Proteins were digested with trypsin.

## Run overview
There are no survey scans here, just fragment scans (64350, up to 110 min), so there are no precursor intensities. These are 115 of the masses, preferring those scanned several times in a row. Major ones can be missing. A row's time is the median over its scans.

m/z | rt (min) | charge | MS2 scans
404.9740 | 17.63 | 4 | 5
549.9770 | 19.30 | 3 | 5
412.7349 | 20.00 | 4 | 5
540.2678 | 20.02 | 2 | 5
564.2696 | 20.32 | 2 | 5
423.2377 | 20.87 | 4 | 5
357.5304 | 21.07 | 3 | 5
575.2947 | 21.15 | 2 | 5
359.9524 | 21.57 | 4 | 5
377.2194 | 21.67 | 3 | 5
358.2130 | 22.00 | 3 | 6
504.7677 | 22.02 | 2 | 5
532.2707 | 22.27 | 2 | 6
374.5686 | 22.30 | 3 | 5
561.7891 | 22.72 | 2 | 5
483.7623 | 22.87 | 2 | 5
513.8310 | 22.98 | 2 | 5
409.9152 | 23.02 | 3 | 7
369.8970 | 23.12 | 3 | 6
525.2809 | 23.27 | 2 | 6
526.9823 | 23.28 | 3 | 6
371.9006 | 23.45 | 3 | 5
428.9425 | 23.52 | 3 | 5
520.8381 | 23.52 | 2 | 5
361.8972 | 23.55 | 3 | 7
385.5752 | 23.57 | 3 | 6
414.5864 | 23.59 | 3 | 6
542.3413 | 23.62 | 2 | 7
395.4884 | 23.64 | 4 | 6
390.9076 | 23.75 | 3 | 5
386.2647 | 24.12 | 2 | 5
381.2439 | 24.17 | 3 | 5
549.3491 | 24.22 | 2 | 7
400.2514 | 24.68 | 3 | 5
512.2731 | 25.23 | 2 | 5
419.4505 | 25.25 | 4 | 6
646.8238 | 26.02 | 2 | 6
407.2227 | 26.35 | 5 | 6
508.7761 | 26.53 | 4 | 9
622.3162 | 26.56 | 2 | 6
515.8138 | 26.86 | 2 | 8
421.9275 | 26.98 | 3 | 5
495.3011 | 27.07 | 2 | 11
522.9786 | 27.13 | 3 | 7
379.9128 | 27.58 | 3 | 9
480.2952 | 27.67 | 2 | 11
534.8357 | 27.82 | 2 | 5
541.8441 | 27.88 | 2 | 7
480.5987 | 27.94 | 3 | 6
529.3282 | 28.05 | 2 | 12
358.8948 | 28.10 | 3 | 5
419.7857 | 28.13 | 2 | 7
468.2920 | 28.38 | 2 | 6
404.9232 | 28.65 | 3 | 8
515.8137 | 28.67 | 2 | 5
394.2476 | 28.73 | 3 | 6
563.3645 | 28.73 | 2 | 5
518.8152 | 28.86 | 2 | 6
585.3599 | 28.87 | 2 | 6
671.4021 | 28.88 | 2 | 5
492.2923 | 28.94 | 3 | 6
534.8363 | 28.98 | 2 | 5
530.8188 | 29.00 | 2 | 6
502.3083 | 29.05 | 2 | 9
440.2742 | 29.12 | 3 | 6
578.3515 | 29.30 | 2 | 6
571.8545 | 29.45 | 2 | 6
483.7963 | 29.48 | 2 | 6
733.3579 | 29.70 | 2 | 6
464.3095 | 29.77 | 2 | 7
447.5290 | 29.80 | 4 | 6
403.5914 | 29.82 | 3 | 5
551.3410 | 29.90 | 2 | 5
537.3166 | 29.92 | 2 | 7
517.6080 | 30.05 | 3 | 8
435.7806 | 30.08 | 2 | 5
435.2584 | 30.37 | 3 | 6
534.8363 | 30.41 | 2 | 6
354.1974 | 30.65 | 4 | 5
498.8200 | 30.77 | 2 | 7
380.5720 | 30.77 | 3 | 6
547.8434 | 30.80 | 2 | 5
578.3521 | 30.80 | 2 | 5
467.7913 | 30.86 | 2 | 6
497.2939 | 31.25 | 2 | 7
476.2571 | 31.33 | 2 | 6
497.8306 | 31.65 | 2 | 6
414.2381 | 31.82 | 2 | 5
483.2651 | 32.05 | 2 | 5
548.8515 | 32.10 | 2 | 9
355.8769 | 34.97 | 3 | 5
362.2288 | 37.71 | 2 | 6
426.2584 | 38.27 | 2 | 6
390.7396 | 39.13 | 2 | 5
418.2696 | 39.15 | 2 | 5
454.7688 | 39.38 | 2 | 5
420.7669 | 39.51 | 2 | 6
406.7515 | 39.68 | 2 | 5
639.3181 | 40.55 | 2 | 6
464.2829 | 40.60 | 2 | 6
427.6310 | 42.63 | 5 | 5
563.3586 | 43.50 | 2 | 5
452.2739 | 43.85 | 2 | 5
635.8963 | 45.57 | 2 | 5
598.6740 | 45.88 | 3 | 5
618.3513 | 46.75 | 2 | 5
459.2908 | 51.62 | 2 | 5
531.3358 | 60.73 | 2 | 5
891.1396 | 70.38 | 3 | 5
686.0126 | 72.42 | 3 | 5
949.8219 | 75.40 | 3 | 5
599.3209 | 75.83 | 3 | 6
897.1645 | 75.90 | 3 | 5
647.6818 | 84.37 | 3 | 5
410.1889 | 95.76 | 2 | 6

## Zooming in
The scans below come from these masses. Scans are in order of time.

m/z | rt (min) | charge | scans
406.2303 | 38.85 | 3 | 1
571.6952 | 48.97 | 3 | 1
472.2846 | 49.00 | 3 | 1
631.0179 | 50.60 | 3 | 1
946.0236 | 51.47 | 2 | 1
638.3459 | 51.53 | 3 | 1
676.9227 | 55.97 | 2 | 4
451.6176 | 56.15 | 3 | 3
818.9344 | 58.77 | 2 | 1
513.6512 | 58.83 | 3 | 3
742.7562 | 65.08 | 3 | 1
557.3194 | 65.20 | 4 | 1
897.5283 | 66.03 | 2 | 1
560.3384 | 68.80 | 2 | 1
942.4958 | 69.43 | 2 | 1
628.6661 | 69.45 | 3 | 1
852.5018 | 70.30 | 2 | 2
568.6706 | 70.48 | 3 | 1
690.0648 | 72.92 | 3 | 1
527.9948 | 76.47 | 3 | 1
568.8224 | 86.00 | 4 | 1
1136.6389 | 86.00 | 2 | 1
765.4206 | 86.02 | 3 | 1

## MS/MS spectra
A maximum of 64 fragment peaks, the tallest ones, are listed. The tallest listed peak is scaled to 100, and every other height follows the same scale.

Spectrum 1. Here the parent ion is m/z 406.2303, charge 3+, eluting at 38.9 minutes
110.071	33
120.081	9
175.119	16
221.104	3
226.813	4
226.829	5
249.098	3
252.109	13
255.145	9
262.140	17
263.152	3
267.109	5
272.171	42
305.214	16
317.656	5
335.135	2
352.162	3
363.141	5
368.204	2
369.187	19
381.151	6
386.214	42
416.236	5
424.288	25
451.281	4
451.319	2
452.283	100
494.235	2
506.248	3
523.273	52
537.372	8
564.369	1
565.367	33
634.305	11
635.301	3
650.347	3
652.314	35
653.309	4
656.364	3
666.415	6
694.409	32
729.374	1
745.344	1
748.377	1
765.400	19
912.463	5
Matched peaks:
175.12: y1
272.17: y2
386.21: y3
523.27: y4
262.14: y4 2+
652.31: y5
765.40: y6
452.28: b1
565.37: b2
694.41: b3
416.24: b4 2+
255.15: y2-NH3
368.20: y3-H2O
369.19: y3-NH3
506.25: y4-NH3
634.31: y5-H2O
317.66: y5-H2O 2+
748.38: y6-NH3
424.29: a1
537.37: a2
666.42: a3
249.10: int EH-H2O
252.11: int HN
267.11: int EH
363.14: int EHN-H2O
381.15: int EHN
494.24: int IEHN
110.07: imm. H
120.08: imm. F
305.21: cleaved tag
Suggested sequence: [TMTpro]-FIEHNPR, 0.99

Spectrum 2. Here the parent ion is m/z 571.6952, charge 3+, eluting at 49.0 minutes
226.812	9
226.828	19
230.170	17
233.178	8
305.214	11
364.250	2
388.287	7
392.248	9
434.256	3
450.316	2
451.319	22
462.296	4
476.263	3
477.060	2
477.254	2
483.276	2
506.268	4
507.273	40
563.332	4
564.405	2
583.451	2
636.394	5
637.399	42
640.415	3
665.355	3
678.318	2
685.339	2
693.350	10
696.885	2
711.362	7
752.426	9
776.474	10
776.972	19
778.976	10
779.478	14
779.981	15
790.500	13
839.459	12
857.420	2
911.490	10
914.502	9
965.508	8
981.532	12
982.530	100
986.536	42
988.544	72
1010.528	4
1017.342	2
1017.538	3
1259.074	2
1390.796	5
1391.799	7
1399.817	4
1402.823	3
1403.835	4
Matched peaks:
451.32: y1
564.41: y2
790.50: y4
640.42: y6 2+
434.26: b1
462.30: b3 2+
305.21: cleaved tag
Suggested sequence: [TMTpro]-EGK[TMTpro]PELK[TMTpro], 0.90

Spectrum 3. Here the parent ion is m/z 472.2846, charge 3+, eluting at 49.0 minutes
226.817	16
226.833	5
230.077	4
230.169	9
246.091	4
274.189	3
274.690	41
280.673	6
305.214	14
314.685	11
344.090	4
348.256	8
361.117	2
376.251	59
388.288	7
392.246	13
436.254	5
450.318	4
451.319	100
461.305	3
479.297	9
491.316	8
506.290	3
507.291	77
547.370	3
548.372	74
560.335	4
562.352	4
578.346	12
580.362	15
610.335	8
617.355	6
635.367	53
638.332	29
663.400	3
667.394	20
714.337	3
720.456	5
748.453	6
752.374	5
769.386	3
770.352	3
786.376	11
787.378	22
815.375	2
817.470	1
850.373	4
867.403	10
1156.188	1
Matched peaks:
451.32: y1
580.36: y2
667.39: y3
392.25: b1
491.32: b2
578.35: b3
635.37: b4
748.45: b5
562.35: y2-H2O
560.34: b3-H2O
617.36: b4-H2O
817.47: b6-H2O
720.46: a5
305.21: cleaved tag
Suggested sequence: [TMTpro]-SVSGLSEK[TMTpro], 0.99
Further peaks fit a co-eluting peptide: [TMTpro]-AMMNDPK[TMTpro], 3+, precursor 472.26. Ions: b2 507.29, y2 548.37, b3 638.33, y3 663.40, b4 752.37, b5 867.40

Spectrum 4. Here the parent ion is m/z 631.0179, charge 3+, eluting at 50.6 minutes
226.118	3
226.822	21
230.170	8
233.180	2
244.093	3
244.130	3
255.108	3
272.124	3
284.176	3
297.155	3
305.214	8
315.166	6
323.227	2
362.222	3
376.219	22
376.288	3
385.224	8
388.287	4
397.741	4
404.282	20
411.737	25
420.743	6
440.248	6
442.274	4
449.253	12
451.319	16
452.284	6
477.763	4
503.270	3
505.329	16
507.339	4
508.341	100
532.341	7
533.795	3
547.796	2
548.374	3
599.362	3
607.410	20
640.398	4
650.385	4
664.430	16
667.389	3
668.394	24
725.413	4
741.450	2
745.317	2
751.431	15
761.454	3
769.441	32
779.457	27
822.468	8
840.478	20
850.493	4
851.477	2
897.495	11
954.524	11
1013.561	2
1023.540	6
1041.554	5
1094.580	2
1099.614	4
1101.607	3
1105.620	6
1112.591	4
Matched peaks:
451.32: y1
508.34: y2
607.41: y3
664.43: y4
779.46: y5
850.49: y6
404.28: b1
505.33: b2
668.39: b3
769.44: b4
840.48: b5
897.50: b6
954.52: b7
1041.55: b8
1112.59: b9
761.45: y5-H2O
650.39: b3-H2O
751.43: b4-H2O
822.47: b5-H2O
1023.54: b8-H2O
1094.58: b9-H2O
376.29: a1
640.40: a3
741.45: a4
1013.56: a8
244.09: int ADG
272.12: int DGV
305.21: cleaved tag
Suggested sequence: [TMTpro]-VTYTAGGSADGVGK[TMTpro], 0.99

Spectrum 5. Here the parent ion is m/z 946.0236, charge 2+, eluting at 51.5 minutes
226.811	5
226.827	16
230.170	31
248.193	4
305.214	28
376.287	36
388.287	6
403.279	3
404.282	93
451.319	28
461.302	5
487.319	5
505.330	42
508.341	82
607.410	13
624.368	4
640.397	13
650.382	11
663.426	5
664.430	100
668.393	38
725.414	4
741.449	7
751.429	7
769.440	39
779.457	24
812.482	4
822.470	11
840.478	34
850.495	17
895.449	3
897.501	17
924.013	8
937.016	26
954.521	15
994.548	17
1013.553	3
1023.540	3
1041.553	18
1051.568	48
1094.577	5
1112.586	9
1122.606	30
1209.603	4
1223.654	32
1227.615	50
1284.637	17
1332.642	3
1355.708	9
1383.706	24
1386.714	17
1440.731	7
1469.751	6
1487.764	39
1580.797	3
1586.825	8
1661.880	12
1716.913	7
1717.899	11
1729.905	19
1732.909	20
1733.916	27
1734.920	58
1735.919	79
Same neutral mass as scan 4, in a different charge state. The peaks in common include that scan's b8, b9, y1, y2, y3, y4, y5 and y6.
Matched peaks:
451.32: y1
508.34: y2
607.41: y3
664.43: y4
779.46: y5
850.50: y6
994.55: y8
1051.57: y9
1122.61: y10
1223.65: y11
1386.71: y12
1487.76: y13
404.28: b1
505.33: b2
668.39: b3
769.44: b4
840.48: b5
897.50: b6
954.52: b7
1041.55: b8
1112.59: b9
1227.62: b10
1284.64: b11
1383.71: b12
1440.73: b13
1469.75: y13-H2O
487.32: b2-H2O
650.38: b3-H2O
751.43: b4-H2O
822.47: b5-H2O
1023.54: b8-H2O
1094.58: b9-H2O
1209.60: b10-H2O
376.29: a1
640.40: a3
741.45: a4
812.48: a5
1013.55: a8
1355.71: a12
937.02: precursor-H2O 2+
305.21: cleaved tag
Suggested sequence: [TMTpro]-VTYTAGGSADGVGK[TMTpro], 0.99

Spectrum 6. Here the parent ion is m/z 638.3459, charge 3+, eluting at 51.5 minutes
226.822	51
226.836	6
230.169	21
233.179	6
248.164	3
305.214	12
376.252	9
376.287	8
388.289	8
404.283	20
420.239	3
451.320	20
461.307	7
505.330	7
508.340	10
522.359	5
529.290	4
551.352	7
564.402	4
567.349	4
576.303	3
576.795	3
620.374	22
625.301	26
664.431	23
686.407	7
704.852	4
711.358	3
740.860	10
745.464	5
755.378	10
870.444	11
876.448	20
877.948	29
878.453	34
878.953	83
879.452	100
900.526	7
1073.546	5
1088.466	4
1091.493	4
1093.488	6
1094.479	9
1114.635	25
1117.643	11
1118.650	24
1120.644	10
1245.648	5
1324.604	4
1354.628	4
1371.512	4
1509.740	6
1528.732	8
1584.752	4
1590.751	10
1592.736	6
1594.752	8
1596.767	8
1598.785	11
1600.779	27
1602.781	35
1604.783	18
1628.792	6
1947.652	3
Matched peaks:
451.32: y1
508.34: y2
664.43: y4
1073.55: y9
704.85: y12 2+
1509.74: y13
755.38: y13 2+
404.28: b1
505.33: b2
376.29: a1
305.21: cleaved tag
Suggested sequence: [TMTpro]-VTYTAGGSADGVGK[TMTpro] and a sodium ion in place of a proton (+21.982 Da), position not fixed by the fragments, 0.40 / other, 0.60

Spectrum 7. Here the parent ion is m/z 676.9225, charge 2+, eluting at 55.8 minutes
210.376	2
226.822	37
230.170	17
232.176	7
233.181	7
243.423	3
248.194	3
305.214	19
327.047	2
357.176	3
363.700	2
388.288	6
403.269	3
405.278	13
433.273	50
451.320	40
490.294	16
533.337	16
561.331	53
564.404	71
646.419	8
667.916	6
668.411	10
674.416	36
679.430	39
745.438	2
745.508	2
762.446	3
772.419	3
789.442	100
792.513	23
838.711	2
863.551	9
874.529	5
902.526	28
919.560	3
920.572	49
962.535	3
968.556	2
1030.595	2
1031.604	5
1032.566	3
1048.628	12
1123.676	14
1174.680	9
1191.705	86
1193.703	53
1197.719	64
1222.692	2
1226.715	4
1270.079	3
Matched peaks:
451.32: y1
564.40: y2
679.43: y3
792.51: y4
863.55: y5
920.57: y6
433.27: b1
490.29: b2
561.33: b3
674.42: b4
789.44: b5
902.53: b6
772.42: b5-NH3
405.28: a1
533.34: a3
646.42: a4
874.53: a6
667.92: precursor-H2O 2+
668.41: precursor-NH3 2+
357.18: int GAID
305.21: cleaved tag
Suggested sequence: [TMTpro]-QGAIDLK[TMTpro], 0.99

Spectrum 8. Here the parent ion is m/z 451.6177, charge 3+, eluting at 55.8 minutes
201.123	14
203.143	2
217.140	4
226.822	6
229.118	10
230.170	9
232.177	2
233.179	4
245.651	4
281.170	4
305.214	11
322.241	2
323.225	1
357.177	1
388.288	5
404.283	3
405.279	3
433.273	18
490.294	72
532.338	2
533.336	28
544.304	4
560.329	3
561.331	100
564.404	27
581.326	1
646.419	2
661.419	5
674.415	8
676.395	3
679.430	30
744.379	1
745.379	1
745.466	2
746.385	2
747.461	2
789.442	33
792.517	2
The same neutral mass as scan 7, in a different charge state and at about the same time. The peaks in common include scan 7's b1, b2, b3, b4, b5, y2, y3 and y4.
Matched peaks:
564.40: y2
679.43: y3
792.52: y4
433.27: b1
490.29: b2
561.33: b3
674.42: b4
789.44: b5
661.42: y3-H2O
544.30: b3-NH3
405.28: a1
533.34: a3
646.42: a4
201.12: int ID-CO
229.12: int ID
357.18: int GAID
305.21: cleaved tag
Suggested sequence: [TMTpro]-QGAIDLK[TMTpro], 0.99

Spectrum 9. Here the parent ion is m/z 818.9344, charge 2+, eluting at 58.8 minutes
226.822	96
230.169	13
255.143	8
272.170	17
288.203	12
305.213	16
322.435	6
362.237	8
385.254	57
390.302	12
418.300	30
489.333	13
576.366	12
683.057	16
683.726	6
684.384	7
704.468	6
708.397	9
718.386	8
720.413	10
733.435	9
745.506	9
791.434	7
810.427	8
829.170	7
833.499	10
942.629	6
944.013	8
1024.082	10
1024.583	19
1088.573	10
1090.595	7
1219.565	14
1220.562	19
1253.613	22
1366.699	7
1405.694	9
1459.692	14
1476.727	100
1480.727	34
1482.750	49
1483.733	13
Matched peaks:
272.17: y2
385.25: y3
1219.57: y12
418.30: b1
489.33: b2
576.37: b3
720.41: b5
833.50: b6
255.14: y2-NH3
390.30: a1
810.43: precursor-NH3 2+
305.21: cleaved tag
1220.56: y12 isotope
Suggested sequence: [TMTpro]-IASSGLC[Carbamidomethyl]GSDLPR, 0.99

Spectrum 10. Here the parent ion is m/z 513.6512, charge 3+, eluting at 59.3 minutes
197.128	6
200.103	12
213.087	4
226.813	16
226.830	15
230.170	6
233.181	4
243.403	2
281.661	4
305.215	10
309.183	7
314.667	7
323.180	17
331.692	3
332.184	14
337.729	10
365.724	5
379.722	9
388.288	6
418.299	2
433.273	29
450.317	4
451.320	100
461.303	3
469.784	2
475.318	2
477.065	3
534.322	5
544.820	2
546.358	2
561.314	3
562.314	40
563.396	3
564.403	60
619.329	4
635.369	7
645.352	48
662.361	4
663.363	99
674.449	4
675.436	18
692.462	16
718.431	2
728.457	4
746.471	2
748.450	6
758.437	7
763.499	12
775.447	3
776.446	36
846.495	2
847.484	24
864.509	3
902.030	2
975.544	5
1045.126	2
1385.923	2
Matched peaks:
451.32: y1
564.40: y2
692.46: y3
763.50: y4
433.27: b1
562.31: b2
663.36: b3
776.45: b4
847.48: b5
975.54: b6
674.45: y3-H2O
675.44: y3-NH3
746.47: y4-NH3
645.35: b3-H2O
758.44: b4-H2O
534.32: a2
635.37: a3
748.45: a4
200.10: int AQ
305.22: cleaved tag
Suggested sequence: [TMTpro]-QETIAQLK[TMTpro], 0.99

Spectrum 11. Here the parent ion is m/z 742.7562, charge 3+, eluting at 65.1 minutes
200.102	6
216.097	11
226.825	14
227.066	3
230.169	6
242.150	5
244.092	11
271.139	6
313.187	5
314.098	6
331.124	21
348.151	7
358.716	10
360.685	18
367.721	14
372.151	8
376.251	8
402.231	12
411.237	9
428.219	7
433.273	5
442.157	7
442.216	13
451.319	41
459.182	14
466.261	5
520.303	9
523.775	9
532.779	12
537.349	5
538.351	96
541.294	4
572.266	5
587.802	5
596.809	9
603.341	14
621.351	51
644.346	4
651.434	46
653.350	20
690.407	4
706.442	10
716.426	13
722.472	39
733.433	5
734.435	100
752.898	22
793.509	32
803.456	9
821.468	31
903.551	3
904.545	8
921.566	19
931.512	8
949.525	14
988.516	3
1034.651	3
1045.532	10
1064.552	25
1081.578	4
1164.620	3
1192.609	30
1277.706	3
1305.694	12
Matched peaks:
451.32: y1
538.35: y2
651.43: y3
722.47: y4
793.51: y5
921.57: y6
1034.65: y7
803.46: y12 2+
376.25: b1
433.27: b2
520.30: b3
621.35: b4
734.44: b5
821.47: b6
949.53: b7
1064.55: b8
1192.61: b9
1305.69: b10
903.55: y6-H2O
904.55: y6-NH3
603.34: b4-H2O
716.43: b5-H2O
931.51: b7-H2O
706.44: a5
1164.62: a9
1277.71: a10
200.10: int QA
216.10: int SQ
242.15: int QI
244.09: int QD
271.14: int QAA
313.19: int IQA
331.12: int SQD
372.15: int QDQ
459.18: int SQDQ
Suggested sequence: [TMTpro]-AGSTISQDQIQAAISK[TMTpro], 0.99

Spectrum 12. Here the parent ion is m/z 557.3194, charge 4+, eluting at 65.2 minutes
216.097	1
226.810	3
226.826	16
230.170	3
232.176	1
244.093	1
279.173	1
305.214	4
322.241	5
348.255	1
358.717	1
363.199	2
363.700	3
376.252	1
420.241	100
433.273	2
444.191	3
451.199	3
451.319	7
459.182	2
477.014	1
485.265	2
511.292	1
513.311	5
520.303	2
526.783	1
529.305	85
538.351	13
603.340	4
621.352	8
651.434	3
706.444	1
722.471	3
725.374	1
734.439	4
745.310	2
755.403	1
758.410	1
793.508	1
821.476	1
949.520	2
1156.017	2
The same neutral mass as scan 11, in a different charge state and at about the same time. Shared peaks include scan 11's b4, b5, b7, y1, y2, y3, y4 and y5.
Matched peaks:
451.32: y1
538.35: y2
651.43: y3
722.47: y4
793.51: y5
376.25: b1
433.27: b2
520.30: b3
621.35: b4
734.44: b5
949.52: b7
603.34: b4-H2O
348.26: a1
706.44: a5
305.21: cleaved tag
Suggested sequence: [TMTpro]-AGSTISQDQIQAAISK[TMTpro], 0.99

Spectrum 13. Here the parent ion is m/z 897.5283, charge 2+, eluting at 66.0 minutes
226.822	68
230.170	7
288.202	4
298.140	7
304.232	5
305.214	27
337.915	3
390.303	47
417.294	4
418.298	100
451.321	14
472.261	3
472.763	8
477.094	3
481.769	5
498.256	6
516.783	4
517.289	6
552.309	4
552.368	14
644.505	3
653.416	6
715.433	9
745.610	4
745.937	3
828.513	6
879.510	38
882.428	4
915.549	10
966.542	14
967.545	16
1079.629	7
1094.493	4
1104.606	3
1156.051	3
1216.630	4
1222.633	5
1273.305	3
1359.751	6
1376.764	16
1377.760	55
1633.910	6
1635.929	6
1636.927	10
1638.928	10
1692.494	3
Matched peaks:
451.32: y1
552.37: y2
653.42: y3
879.51: y5
966.54: y6
1079.63: y7
1376.76: y10
418.30: b1
715.43: b4
828.51: b5
915.55: b6
390.30: a1
298.14: int PAE
498.26: int PAELS
305.21: cleaved tag
967.55: y6 isotope
Suggested sequence: [TMTpro]-IPAELSPETTK[TMTpro], 0.99

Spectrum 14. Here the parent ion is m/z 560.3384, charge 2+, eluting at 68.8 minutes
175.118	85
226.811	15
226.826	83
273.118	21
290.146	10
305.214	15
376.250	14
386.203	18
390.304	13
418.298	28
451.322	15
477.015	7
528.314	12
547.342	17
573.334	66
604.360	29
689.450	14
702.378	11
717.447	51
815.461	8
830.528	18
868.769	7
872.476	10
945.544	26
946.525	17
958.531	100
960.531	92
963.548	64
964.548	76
Matched peaks:
175.12: y1
290.15: y2
573.33: y5
702.38: y6
418.30: b1
547.34: b2
604.36: b3
717.45: b4
830.53: b5
945.54: b6
273.12: y2-NH3
386.20: y3-NH3
390.30: a1
689.45: a4
305.21: cleaved tag
Suggested sequence: [TMTpro]-LEGILDR, 0.95

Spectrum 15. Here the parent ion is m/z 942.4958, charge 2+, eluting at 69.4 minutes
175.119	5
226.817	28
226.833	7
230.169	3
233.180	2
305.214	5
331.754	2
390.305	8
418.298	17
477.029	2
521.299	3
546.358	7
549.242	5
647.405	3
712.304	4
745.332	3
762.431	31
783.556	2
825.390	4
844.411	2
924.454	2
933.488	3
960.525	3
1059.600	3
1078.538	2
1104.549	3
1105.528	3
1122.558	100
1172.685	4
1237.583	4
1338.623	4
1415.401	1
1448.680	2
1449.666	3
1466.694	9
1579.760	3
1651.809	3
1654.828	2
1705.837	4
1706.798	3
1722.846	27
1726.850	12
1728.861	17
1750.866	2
Matched peaks:
175.12: y1
549.24: y5
712.30: y6
825.39: y7
924.45: y8
1122.56: y10
1237.58: y11
1338.62: y12
1466.69: y13
418.30: b1
546.36: b2
647.41: b3
762.43: b4
960.53: b6
1059.60: b7
1172.69: b8
1104.55: y10-H2O
1105.53: y10-NH3
1448.68: y13-H2O
1449.67: y13-NH3
390.31: a1
933.49: precursor-H2O 2+
305.21: cleaved tag
Suggested sequence: [TMTpro]-LQTDPTVIYGMGER, 0.99

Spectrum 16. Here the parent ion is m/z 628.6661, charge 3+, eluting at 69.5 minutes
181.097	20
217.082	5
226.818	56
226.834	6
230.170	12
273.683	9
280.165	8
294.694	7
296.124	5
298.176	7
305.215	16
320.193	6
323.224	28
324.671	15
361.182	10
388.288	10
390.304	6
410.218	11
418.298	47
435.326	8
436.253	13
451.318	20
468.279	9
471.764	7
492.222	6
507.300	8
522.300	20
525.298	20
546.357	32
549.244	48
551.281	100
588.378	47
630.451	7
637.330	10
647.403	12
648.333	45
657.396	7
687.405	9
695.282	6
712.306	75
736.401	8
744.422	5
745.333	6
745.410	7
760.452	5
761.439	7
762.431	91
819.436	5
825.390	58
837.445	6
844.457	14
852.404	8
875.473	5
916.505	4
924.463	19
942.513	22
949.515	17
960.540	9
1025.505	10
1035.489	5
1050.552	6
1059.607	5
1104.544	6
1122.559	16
Same neutral mass as scan 15, at another charge and at about the same time. Shared peaks include that scan's b3, b4, b7, y5, y6, y7, y8 and y10.
Matched peaks:
361.18: y3
181.10: y3 2+
492.22: y4
549.24: y5
712.31: y6
825.39: y7
924.46: y8
1025.51: y9
1122.56: y10
418.30: b1
546.36: b2
647.40: b3
762.43: b4
1059.61: b7
695.28: y6-NH3
1104.54: y10-H2O
744.42: b4-H2O
745.41: b4-NH3
942.51: b6-H2O
390.30: a1
217.08: int TD
280.17: int PTV-H2O
298.18: int PTV
305.22: cleaved tag
Suggested sequence: [TMTpro]-LQTDPTVIYGMGER, 0.99

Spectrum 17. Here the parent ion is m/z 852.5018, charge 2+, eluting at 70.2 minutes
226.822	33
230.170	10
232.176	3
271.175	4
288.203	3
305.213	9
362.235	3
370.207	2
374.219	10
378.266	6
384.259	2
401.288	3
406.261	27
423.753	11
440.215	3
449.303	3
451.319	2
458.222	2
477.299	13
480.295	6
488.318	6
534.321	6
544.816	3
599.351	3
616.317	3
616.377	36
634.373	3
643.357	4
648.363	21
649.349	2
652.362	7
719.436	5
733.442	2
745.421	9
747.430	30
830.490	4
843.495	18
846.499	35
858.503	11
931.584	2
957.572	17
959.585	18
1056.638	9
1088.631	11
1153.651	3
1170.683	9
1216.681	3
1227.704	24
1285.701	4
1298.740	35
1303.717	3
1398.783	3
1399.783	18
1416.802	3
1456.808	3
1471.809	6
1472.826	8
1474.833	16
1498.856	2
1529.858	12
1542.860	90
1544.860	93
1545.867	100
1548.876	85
Matched peaks:
288.20: y2
401.29: y3
488.32: y4
616.38: y5
745.42: y6
858.50: y7
957.57: y8
1056.64: y9
1170.68: y10
1227.70: y11
1298.74: y12
406.26: b1
477.30: b2
534.32: b3
648.36: b4
747.43: b5
846.50: b6
959.59: b7
1088.63: b8
1216.68: b9
1303.72: b10
1416.80: b11
271.18: y2-NH3
384.26: y3-NH3
599.35: y5-NH3
1153.65: y10-NH3
1285.70: b10-H2O
1398.78: b11-H2O
1399.78: b11-NH3
378.27: a1
449.30: a2
719.44: a5
931.58: a7
843.50: precursor-H2O 2+
370.21: int GNVV
458.22: int IEQS
305.21: cleaved tag
Suggested sequence: [TMTpro]-TAGNVVIEQSLLR, 0.99

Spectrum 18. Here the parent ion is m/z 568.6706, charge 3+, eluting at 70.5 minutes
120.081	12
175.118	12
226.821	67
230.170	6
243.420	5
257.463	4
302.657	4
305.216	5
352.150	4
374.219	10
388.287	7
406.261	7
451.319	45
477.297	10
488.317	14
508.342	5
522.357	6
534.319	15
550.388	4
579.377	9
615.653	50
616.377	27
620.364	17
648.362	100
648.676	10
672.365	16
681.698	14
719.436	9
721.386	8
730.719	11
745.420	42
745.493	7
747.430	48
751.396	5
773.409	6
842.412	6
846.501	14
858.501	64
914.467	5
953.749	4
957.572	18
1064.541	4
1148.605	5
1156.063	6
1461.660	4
The same neutral mass as scan 17, in a different charge state and at about the same time. The peaks in common include that scan's b4, b5, b6, y4, y5, y6, y7 and y8.
Matched peaks:
175.12: y1
488.32: y4
616.38: y5
745.42: y6
858.50: y7
957.57: y8
406.26: b1
477.30: b2
534.32: b3
648.36: b4
747.43: b5
846.50: b6
620.36: a4
719.44: a5
305.22: cleaved tag
Suggested sequence: [TMTpro]-TAGNVVIEQSLLR, 0.99

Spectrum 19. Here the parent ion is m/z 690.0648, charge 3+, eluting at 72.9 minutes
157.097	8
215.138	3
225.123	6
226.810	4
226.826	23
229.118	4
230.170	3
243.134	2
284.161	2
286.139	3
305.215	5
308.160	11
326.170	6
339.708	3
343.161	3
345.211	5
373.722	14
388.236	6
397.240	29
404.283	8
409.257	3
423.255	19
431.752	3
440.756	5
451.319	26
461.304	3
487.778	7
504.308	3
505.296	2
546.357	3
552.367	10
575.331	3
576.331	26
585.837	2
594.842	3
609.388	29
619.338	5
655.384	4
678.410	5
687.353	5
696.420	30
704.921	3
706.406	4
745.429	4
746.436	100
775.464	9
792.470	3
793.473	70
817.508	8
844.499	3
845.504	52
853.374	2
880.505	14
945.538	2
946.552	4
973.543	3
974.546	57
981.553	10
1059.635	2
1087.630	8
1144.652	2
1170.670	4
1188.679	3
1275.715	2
Matched peaks:
451.32: y1
552.37: y2
609.39: y3
696.42: y4
793.47: y5
397.24: y5 2+
880.51: y6
440.76: y6 2+
981.55: y7
404.28: b1
461.30: b2
576.33: b3
746.44: b5
845.50: b6
974.55: b7
1087.63: b8
1188.68: b9
1275.72: b10
678.41: y4-H2O
339.71: y4-H2O 2+
775.46: y5-H2O
388.24: y5-H2O 2+
431.75: y6-H2O 2+
1170.67: b9-H2O
817.51: a6
946.55: a7
1059.64: a8
157.10: int GV
215.14: int LT
225.12: int EL-H2O
229.12: int DL
243.13: int EL
286.14: int GDL
343.16: int GDLG
305.22: cleaved tag
Suggested sequence: [TMTpro]-VGDLGVELTSPSGTK[TMTpro], 0.99

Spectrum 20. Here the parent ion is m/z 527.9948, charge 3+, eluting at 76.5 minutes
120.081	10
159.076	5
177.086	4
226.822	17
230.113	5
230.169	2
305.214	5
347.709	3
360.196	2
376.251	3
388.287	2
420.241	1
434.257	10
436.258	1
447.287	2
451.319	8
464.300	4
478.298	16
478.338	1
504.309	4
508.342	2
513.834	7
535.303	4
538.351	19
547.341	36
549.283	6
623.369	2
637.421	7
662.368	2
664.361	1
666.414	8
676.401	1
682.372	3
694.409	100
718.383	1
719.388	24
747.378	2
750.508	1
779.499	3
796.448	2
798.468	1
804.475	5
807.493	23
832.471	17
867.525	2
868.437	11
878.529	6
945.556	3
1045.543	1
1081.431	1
Matched peaks:
451.32: y1
538.35: y2
637.42: y3
750.51: y4
420.24: b1
549.28: b2
662.37: b3
719.39: b4
832.47: b5
945.56: b6
508.34: y7-H2O 2+
804.48: a5
305.21: cleaved tag
Suggested sequence: [TMTpro]-DEIGLLVSK[TMTpro], 0.99

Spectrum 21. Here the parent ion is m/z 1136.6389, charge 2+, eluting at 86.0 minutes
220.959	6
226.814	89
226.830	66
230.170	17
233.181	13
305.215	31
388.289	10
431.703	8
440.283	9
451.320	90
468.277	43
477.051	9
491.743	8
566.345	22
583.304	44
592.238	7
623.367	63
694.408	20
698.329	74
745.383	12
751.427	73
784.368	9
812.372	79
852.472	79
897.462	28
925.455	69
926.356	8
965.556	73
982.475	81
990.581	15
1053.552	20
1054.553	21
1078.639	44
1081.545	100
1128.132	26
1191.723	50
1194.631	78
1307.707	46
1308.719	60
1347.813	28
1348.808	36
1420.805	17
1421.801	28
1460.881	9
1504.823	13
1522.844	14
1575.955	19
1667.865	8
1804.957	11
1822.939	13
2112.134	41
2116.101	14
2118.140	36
Matched peaks:
451.32: y1
566.35: y2
623.37: y3
694.41: y4
751.43: y5
852.47: y6
965.56: y7
1078.64: y8
1191.72: y9
1347.81: y11
468.28: b1
583.30: b2
698.33: b3
812.37: b4
925.46: b5
982.48: b6
1081.55: b7
1194.63: b8
1307.71: b9
1420.81: b10
1504.82: b11-NH3
440.28: a1
897.46: a5
1053.55: a7
305.22: cleaved tag
1054.55: a7 isotope
1308.72: b9 isotope
1348.81: y11 isotope
1421.80: b10 isotope
Suggested sequence: [TMTpro]-YDDNIGVIILTGAGDK[TMTpro], 0.99

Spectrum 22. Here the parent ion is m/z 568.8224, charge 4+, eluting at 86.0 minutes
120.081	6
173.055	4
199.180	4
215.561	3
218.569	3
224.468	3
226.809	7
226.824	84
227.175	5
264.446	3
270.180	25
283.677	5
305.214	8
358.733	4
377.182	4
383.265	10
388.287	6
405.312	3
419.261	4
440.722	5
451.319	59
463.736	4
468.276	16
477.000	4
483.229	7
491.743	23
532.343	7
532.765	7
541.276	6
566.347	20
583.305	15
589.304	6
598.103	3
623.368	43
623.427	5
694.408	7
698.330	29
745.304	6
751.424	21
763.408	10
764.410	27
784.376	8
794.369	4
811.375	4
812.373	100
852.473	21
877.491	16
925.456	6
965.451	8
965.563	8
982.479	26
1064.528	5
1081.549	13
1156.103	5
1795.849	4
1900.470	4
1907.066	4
Same neutral mass as scan 21, in a different charge state and at about the same time. Recurring here: scan 21's b7, y1, y2, y3, y4, y5, y6 and y7.
Matched peaks:
451.32: y1
566.35: y2
283.68: y2 2+
623.37: y3
694.41: y4
751.42: y5
852.47: y6
965.56: y7
468.28: b1
583.31: b2
698.33: b3
812.37: b4
925.46: b5
982.48: b6
1081.55: b7
794.37: b4-H2O
965.45: b6-NH3
1064.53: b7-NH3
784.38: a4
173.06: int GD
199.18: int II-CO
227.18: int II
270.18: int IGV
383.27: int IGVI
305.21: cleaved tag
Suggested sequence: [TMTpro]-YDDNIGVIILTGAGDK[TMTpro], 0.99

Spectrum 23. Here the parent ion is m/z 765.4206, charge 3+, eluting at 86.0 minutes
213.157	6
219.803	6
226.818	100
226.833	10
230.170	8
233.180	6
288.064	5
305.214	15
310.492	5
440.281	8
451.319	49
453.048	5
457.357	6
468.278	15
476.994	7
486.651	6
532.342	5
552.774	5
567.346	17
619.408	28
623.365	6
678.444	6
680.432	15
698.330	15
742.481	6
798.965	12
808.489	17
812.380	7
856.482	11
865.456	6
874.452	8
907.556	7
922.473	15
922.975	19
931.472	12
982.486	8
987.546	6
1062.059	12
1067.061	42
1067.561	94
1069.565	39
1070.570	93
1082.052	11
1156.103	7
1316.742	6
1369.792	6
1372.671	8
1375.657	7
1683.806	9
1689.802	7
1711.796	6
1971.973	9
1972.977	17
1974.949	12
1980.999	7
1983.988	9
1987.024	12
Against scan 21, this peptide measures about 21.98 Da heavier. Recurring here: scan 21's b1, b3, b4, b6 and y1. Shifted by that mass: that scan's y6 to 874.45, y7 to 987.55, y11 to 1369.79.
Matched peaks:
451.32: y1
874.45: y6
987.55: y7
1369.79: y11
798.97: y13 2+
856.48: y14 2+
468.28: b1
698.33: b3
812.38: b4
982.49: b6
440.28: a1
305.21: cleaved tag
Suggested sequence: [TMTpro]-YDDNIGVIILTGAGDK[TMTpro] + a sodium ion in place of a proton (+21.982 Da) (site open), 0.90

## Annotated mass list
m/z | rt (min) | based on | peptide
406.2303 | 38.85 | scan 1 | [TMTpro]-FIEHNPR
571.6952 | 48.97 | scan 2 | [TMTpro]-EGK[TMTpro]PELK[TMTpro]
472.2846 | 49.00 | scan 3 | [TMTpro]-SVSGLSEK[TMTpro]
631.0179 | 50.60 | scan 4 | [TMTpro]-VTYTAGGSADGVGK[TMTpro]
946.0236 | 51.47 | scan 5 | [TMTpro]-VTYTAGGSADGVGK[TMTpro]
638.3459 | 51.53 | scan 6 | [TMTpro]-VTYTAGGSADGVGK[TMTpro] with a sodium ion in place of a proton (+21.982 Da); the site is not settled (only a guess)
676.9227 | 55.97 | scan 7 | [TMTpro]-QGAIDLK[TMTpro]
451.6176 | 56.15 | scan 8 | [TMTpro]-QGAIDLK[TMTpro]
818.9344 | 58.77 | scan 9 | [TMTpro]-IASSGLC[Carbamidomethyl]GSDLPR
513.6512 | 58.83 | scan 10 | [TMTpro]-QETIAQLK[TMTpro]
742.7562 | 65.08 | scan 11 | [TMTpro]-AGSTISQDQIQAAISK[TMTpro]
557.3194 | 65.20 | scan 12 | [TMTpro]-AGSTISQDQIQAAISK[TMTpro]
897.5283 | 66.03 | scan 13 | [TMTpro]-IPAELSPETTK[TMTpro]
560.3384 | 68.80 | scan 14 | [TMTpro]-LEGILDR
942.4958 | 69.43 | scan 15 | [TMTpro]-LQTDPTVIYGMGER
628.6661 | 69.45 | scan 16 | [TMTpro]-LQTDPTVIYGMGER
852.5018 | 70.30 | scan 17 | [TMTpro]-TAGNVVIEQSLLR
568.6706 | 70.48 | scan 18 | [TMTpro]-TAGNVVIEQSLLR
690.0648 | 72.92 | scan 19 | [TMTpro]-VGDLGVELTSPSGTK[TMTpro]
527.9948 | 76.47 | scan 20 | [TMTpro]-DEIGLLVSK[TMTpro]
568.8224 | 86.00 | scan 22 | [TMTpro]-YDDNIGVIILTGAGDK[TMTpro]
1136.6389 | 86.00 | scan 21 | [TMTpro]-YDDNIGVIILTGAGDK[TMTpro]
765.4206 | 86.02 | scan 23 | [TMTpro]-YDDNIGVIILTGAGDK[TMTpro] plus a sodium ion in place of a proton (+21.982 Da), site not determined